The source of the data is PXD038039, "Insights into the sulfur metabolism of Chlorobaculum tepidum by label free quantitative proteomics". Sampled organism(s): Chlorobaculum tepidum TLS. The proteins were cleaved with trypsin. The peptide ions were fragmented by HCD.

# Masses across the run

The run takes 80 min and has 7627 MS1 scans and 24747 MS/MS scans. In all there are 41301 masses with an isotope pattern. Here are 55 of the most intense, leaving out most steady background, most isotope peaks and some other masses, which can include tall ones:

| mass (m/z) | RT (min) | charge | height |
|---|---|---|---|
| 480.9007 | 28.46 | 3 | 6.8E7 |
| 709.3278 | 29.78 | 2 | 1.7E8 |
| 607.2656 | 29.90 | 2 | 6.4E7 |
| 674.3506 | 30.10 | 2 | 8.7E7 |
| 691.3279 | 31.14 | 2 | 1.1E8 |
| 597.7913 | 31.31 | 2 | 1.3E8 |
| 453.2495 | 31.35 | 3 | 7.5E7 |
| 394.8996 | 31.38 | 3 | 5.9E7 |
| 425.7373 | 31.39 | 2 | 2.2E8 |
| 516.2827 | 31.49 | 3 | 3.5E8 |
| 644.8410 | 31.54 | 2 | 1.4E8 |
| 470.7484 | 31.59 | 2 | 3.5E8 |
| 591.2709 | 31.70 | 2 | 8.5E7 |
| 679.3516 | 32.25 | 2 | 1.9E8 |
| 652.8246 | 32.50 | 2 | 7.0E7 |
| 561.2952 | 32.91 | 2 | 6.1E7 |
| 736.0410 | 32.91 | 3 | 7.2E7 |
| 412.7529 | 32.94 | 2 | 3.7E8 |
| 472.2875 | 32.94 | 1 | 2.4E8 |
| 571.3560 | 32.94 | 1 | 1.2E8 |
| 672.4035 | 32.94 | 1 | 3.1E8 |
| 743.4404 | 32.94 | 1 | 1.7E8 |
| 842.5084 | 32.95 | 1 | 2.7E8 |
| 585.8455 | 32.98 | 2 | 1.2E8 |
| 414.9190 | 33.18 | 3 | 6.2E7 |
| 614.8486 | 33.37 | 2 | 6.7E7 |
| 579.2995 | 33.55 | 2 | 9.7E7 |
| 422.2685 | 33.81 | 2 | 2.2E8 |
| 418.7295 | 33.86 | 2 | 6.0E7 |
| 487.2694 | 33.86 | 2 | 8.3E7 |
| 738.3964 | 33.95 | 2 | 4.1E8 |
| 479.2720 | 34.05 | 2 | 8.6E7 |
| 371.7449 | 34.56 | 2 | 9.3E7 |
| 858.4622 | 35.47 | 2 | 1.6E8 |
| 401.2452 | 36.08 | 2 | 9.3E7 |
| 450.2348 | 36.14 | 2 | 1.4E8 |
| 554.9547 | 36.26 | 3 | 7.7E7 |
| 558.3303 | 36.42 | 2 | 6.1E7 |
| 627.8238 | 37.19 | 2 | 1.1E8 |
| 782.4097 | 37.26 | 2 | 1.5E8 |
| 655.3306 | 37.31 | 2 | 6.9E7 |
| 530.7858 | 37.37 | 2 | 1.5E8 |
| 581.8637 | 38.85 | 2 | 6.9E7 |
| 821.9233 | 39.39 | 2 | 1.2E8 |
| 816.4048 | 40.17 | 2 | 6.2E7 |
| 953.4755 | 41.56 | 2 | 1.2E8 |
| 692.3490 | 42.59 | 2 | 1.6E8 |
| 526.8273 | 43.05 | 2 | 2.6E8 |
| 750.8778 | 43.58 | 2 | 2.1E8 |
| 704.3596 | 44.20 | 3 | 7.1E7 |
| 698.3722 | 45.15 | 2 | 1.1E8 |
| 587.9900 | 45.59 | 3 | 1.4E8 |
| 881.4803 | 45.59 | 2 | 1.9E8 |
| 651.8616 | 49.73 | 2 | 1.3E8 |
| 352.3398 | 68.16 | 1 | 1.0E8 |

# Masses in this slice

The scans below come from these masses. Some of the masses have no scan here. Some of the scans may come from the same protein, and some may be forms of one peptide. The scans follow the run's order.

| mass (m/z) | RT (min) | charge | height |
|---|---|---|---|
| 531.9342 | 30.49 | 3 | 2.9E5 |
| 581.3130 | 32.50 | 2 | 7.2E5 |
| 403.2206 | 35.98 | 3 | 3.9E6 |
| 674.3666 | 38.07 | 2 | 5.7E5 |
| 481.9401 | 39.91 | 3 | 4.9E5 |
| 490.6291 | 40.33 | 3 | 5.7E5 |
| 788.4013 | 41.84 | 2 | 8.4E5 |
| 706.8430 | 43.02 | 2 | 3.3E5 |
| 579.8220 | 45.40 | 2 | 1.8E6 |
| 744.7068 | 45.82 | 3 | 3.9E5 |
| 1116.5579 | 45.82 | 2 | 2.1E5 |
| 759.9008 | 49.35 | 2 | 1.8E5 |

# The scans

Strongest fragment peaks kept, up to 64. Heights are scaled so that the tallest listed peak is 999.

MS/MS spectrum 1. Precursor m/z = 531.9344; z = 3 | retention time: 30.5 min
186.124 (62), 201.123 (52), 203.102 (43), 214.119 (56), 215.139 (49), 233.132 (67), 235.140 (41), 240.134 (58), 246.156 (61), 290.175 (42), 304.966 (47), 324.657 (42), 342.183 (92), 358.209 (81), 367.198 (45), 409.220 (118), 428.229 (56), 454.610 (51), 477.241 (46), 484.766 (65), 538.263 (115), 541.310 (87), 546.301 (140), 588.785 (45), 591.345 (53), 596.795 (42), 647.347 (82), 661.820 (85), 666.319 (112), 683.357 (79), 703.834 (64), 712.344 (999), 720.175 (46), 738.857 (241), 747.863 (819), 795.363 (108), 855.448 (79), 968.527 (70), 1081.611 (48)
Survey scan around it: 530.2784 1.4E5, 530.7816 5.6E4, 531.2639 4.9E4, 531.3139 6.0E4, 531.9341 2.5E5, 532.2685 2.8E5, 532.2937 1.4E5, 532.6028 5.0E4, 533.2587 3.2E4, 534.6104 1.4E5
Possible peptides:
  VATERELEQEYAR (99%)
Ions assigned: 246.156 = y2 | 324.657 = y5-18^2 | 409.220 = y3 | 538.263 = y4 | 588.785 = y9-17^2 | 661.820 = y10^2 | 666.319 = y5 | 703.834 = y11-17^2 | 712.344 = y11^2 | 738.857 = y12-18^2 | 747.863 = y12^2 | 795.363 = y6

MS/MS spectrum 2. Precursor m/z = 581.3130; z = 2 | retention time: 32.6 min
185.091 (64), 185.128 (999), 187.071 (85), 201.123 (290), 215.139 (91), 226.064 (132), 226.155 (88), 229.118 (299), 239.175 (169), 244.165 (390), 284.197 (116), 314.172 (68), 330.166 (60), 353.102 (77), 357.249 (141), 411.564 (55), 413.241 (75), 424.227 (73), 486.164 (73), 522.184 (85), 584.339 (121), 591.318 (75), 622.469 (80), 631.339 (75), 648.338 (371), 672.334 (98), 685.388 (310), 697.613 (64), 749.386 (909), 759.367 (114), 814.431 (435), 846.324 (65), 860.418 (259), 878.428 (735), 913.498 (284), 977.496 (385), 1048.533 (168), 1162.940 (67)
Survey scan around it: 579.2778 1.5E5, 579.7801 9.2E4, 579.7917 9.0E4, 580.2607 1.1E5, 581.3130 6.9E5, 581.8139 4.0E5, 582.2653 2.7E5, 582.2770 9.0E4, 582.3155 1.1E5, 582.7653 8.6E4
Possible peptides:
  LAVETGSM(ox)LPK (99%)
Ions assigned: 185.128 = b2 | 201.123 = VE-28 internal | 226.155 = y2-18 | 229.118 = VE internal | 244.165 = y2 | 284.197 = b3 | 330.166 = VET internal | 357.249 = y3 | 413.241 = b4 | 584.339 = y6-64 | 591.318 = y5 | 648.338 = y6 | 685.388 = y7-64 | 749.386 = y7 | 814.431 = y8-64 | 860.418 = y8-18 | 878.428 = y8 | 913.498 = y9-64 | 977.496 = y9 | 1048.533 = y10

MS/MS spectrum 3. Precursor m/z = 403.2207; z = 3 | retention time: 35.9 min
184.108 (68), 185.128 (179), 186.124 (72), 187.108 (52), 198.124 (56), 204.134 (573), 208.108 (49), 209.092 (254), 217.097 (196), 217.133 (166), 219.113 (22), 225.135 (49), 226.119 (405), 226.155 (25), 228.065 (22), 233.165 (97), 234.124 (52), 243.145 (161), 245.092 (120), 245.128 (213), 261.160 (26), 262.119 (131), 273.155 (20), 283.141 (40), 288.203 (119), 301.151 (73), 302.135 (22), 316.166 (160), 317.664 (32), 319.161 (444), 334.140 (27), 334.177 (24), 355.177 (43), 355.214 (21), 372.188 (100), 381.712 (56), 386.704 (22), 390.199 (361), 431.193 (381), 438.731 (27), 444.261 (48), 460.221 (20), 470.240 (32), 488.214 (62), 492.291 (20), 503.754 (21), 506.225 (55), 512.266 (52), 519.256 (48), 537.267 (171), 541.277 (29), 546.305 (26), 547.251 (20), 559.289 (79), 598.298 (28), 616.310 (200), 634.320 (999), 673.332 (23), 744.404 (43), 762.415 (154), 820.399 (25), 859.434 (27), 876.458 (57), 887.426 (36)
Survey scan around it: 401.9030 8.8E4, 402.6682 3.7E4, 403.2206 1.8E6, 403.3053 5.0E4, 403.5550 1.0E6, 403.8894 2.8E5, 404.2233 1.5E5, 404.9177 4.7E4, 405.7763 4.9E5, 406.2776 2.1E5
Possible peptides:
  FPALNEFTIR (80%)
Ions assigned: 186.124 = y3-18^2 | 217.133 = a2 | 245.128 = b2 | 288.203 = y2 | 316.166 = b3 | 390.199 = y6^2

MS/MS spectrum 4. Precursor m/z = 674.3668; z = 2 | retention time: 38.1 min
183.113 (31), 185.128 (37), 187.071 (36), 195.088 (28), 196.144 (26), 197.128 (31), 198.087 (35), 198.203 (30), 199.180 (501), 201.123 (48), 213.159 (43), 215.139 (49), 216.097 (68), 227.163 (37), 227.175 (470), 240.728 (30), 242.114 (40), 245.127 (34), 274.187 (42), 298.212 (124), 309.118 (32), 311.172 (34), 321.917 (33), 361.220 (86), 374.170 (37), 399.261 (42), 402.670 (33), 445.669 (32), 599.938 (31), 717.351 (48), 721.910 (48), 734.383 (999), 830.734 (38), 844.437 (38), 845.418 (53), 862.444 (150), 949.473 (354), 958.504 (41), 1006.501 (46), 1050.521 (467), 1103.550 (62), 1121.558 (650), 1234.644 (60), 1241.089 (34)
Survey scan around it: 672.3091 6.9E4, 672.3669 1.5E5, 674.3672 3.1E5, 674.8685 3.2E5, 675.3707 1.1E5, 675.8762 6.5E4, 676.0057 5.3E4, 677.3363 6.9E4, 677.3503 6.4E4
Possible peptides:
  LLATSQPFESVR (99%)
Ions assigned: 185.128 = LA internal | 198.087 = SQ-18 internal | 199.180 = a2 | 216.097 = SQ internal | 227.175 = b2 | 245.127 = PF internal | 274.187 = y2 | 298.212 = b3 | 361.220 = y3 | 374.170 = PFE internal | 399.261 = b4 | 717.351 = y6-17 | 734.383 = y6 | 844.437 = y7-18 | 845.418 = y7-17 | 862.444 = y7 | 949.473 = y8 | 1050.521 = y9 | 1103.550 = y10-18 | 1121.558 = y10 | 1234.644 = y11

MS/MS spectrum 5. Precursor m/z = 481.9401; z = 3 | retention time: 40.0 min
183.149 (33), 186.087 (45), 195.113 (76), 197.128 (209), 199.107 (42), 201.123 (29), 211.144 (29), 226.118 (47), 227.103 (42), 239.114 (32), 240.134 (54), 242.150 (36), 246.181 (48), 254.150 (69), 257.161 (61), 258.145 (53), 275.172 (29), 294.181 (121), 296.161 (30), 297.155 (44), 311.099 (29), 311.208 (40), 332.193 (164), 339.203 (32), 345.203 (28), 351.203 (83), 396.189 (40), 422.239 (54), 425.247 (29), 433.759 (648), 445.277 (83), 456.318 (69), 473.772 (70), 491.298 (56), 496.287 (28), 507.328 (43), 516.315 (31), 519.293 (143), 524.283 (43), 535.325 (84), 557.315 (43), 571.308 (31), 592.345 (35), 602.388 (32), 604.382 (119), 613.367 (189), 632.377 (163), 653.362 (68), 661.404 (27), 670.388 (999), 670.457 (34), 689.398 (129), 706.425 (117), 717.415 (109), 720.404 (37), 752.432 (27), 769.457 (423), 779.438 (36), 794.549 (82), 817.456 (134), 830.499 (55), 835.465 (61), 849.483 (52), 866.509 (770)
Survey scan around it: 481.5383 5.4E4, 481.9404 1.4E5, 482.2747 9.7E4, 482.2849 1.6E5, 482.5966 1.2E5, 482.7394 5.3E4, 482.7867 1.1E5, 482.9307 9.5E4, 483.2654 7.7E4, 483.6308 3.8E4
Possible peptides:
  EALQTAIDDLKVK (90%)
Ions assigned: 246.181 = y2 | 296.161 = b3-18 | 557.315 = y10-17^2 | 602.388 = y5 | 613.367 = y11-18^2 | 717.415 = y6 | 830.499 = y7

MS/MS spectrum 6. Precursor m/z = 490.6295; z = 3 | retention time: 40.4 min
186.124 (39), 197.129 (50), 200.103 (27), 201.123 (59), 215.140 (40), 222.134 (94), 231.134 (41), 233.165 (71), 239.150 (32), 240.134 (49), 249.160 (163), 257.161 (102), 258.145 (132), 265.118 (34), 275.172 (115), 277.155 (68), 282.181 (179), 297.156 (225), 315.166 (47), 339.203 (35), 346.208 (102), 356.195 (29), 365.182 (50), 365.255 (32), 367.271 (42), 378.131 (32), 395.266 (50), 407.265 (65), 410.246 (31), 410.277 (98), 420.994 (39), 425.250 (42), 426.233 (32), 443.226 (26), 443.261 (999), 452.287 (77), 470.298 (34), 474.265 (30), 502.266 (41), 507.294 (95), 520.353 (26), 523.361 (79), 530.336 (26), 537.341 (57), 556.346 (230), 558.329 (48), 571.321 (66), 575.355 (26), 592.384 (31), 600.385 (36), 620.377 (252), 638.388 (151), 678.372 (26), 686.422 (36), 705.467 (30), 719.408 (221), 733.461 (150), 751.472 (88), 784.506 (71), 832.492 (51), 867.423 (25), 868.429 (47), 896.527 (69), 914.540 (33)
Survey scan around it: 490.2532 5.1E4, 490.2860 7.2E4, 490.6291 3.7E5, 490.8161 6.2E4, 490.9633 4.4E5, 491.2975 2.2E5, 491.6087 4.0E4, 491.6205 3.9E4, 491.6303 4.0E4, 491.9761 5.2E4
Possible peptides:
  EVKPALLYLPAQK (99%)
Ions assigned: 200.103 = AQ internal | 201.123 = a2 | 222.134 = y4^2 | 249.160 = LY-28 internal | 257.161 = y2-18 | 258.145 = y2-17 | 275.172 = y2 | 277.155 = LY internal | 282.181 = PAL internal | 297.156 = PAQ internal | 339.203 = b3-18 | 346.208 = y3 | 395.266 = PALL internal | 410.277 = KPAL internal | 425.250 = y4-18 | 426.233 = y4-17 | 443.261 = y4 | 507.294 = b5-18 | 556.346 = y5 | 558.329 = PALLY internal | 620.377 = b6-18 | 638.388 = b6 | 719.408 = y6 | 733.461 = b7-18 | 751.472 = b7 | 832.492 = y7 | 896.527 = b8-18 | 914.540 = b8

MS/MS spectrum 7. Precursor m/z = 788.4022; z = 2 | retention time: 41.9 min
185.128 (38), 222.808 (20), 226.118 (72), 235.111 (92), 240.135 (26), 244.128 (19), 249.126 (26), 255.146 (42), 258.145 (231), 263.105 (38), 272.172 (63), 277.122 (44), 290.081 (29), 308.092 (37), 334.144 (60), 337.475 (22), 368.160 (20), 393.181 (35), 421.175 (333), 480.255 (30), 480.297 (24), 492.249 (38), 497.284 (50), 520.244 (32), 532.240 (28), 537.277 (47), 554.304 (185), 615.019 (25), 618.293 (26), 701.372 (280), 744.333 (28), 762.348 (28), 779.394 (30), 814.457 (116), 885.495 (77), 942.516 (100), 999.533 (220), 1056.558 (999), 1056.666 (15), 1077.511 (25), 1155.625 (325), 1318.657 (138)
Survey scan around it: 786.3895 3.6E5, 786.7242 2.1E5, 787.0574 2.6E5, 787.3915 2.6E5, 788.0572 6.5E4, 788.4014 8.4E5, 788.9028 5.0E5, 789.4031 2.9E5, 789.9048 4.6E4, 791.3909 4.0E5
Possible peptides:
  SGLM(diox)VGGGAIFGPQPR (90%)
Ions assigned: 185.128 = AI internal | 226.118 = PQ internal | 235.111 = M(diox)V-28 internal | 240.135 = b3-18 | 249.126 = LM(diox)-28 internal | 255.146 = y2-17 | 258.145 = b3 | 263.105 = M(diox)V internal | 272.172 = y2 | 277.122 = LM(diox) internal | 334.144 = GLM(diox) internal | 393.181 = a4 | 421.175 = b4 | 480.255 = y4-17 | 492.249 = a5 | 497.284 = y4 | 520.244 = b5 | 537.277 = y5-17 | 554.304 = y5 | 701.372 = y6 | 744.333 = b9-18 | 762.348 = b9 | 779.394 = prec-18^2 | 814.457 = y7 | 885.495 = y8 | 942.516 = y9 | 999.533 = y10 | 1056.558 = y11 | 1155.625 = y12 | 1318.657 = y13

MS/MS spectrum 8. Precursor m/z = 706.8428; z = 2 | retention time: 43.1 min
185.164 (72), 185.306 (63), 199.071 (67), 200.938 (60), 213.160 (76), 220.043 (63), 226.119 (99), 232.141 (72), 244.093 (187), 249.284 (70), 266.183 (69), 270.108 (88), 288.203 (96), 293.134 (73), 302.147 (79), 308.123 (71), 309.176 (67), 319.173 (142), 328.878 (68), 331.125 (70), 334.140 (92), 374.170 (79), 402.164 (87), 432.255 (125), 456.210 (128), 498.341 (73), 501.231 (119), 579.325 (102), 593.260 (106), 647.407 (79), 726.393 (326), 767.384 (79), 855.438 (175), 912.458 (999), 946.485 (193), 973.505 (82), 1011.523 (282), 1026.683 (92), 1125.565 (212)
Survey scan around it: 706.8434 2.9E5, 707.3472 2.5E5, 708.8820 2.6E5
Possible peptides:
  ASENVGEFFLSGR (99%)
Ions assigned: 232.141 = y2 | 244.093 = EN internal | 270.108 = b3-18 | 302.147 = y3-17 | 319.173 = y3 | 331.125 = SEN internal | 334.140 = GEF internal | 402.164 = b4 | 432.255 = y4 | 501.231 = b5 | 579.325 = y5 | 726.393 = y6 | 855.438 = y7 | 912.458 = y8 | 1011.523 = y9 | 1125.565 = y10

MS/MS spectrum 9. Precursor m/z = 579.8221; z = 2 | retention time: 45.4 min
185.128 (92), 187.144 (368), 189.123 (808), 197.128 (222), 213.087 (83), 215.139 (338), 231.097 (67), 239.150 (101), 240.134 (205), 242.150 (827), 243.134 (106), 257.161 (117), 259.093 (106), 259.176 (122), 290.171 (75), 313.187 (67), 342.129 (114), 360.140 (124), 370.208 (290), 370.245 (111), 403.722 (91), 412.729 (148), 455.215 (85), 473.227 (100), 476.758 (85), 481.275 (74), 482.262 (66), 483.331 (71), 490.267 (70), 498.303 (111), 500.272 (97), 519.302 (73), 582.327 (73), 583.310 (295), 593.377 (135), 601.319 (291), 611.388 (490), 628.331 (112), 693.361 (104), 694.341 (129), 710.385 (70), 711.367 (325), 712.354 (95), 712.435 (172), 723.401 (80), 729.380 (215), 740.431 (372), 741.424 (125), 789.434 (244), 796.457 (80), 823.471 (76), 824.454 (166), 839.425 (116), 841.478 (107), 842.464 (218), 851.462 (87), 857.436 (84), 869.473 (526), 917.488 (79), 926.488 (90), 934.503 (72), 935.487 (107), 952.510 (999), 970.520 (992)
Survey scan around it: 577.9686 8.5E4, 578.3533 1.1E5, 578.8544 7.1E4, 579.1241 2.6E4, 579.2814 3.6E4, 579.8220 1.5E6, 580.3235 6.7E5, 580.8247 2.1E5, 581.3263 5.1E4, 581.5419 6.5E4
Possible peptides:
  GALQKIEETLG (99%)
Ions assigned: 185.128 = AL internal | 187.144 = TL-28 internal | 189.123 = y2 | 197.128 = TL-18 internal | 213.087 = ET-18 internal | 215.139 = TL internal | 231.097 = ET internal | 242.150 = b3 | 243.134 = IE internal | 257.161 = QK internal | 259.093 = EE internal | 290.171 = y3 | 313.187 = ALQ internal | 342.129 = EET-18 internal | 360.140 = EET internal | 370.208 = b4 | 370.245 = LQK internal | 473.227 = IEET internal | 476.758 = b9-18^2 | 481.275 = b5-17 | 483.331 = LQKI internal | 498.303 = b5 | 500.272 = KIEE internal | 593.377 = b6-18 | 611.388 = b6 | 712.435 = a7 | 723.401 = b7-17 | 740.431 = b7 | 789.434 = y7 | 841.478 = a8 | 851.462 = b8-18 | 869.473 = b8 | 917.488 = y8 | 952.510 = b9-18 | 970.520 = b9

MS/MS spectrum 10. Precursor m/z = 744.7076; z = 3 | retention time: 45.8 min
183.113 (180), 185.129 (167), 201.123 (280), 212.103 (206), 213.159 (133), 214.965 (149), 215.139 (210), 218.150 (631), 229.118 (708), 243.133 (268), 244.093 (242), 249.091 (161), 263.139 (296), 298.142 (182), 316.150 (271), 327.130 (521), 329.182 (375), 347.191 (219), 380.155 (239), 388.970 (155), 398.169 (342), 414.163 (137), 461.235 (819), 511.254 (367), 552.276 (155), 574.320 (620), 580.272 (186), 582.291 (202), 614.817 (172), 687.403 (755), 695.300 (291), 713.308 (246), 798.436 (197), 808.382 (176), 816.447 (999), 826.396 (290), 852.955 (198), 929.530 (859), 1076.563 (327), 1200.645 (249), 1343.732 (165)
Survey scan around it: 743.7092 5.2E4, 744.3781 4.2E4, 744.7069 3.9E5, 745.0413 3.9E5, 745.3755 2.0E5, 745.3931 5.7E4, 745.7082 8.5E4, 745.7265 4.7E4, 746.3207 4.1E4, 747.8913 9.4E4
Possible peptides:
  IDSPGGDALAASTM(ox)LELLNEAK (99%)
Ions assigned: 185.129 = AL internal | 201.123 = a2 | 212.103 = PGG internal | 215.139 = LE-28 internal | 218.150 = y2 | 229.118 = b2 | 243.133 = LE internal | 244.093 = NE internal | 249.091 = TM(ox) internal | 298.142 = b3-18 | 316.150 = b3 | 327.130 = PGGD internal | 329.182 = y3-18 | 347.191 = y3 | 398.169 = PGGDA internal | 461.235 = y4 | 511.254 = PGGDAL internal | 574.320 = y5 | 687.403 = y6 | 695.300 = b8-18 | 713.308 = b8 | 798.436 = y7-18 | 808.382 = b9-18 | 816.447 = y7 | 826.396 = b9 | 929.530 = y8 | 1076.563 = y9 | 1200.645 = y11-64

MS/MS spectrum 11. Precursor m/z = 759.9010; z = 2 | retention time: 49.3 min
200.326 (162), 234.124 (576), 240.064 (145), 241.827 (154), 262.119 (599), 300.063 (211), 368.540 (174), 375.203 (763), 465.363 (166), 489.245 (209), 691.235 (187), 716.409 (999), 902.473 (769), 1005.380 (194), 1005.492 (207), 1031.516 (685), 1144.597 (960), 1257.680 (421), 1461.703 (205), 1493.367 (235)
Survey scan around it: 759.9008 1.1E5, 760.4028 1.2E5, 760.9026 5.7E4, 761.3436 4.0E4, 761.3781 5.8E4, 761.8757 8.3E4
Possible peptides:
  NFLLEGEPLPFSR (90%)
Ions assigned: 234.124 = a2 | 262.119 = b2 | 375.203 = b3 | 489.245 = y4-17 | 716.409 = y6 | 902.473 = y8 | 1031.516 = y9 | 1144.597 = y10 | 1257.680 = y11

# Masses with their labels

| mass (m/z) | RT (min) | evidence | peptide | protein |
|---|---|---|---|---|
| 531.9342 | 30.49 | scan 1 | VATERELEQEYAR | sppA |
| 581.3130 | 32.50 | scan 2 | LAVETGSM(ox)LPK | mutS2 |
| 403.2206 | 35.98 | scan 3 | FPALNEFTIR (uncertain) | mutS2, if the peptide is right |
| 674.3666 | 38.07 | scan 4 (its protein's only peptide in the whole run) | LLATSQPFESVR | rtcB (rests on one peptide) |
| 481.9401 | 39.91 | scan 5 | EALQTAIDDLKVK | sppA |
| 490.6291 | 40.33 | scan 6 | EVKPALLYLPAQK | sppA |
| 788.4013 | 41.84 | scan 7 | SGLM(diox)VGGGAIFGPQPR | rplD |
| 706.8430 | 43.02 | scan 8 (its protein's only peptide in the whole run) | ASENVGEFFLSGR | Sodium:solute symporter family protein (Q8KDS0) (rests on one peptide) |
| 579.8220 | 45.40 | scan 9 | GALQKIEETLG | rplD |
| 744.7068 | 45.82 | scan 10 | IDSPGGDALAASTM(ox)LELLNEAK | sppA |
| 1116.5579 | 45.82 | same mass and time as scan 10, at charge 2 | IDSPGGDALAASTM(ox)LELLNEAK | sppA |
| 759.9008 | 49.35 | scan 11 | NFLLEGEPLPFSR | mutS2 |

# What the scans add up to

- Scans 1, 5, 6 and 10: 4 peptides of Protease IV (sppA, Q8KBY8). These scans cover residues 256-268, 330-342, 348-369 and 521-533 of its 597 residues.
- Scans 2 and 11: 2 peptides of Endonuclease MutS2 (mutS2, Q8KFJ2). These scans cover residues 59-71 and 287-297 of its 798 residues. Scan 3 may belong here too.
- Scans 7 and 9: 2 peptides of Large ribosomal subunit protein uL4 (rplD, Q8KAH3). These scans cover residues 80-95 and 198-208 of its 208 residues.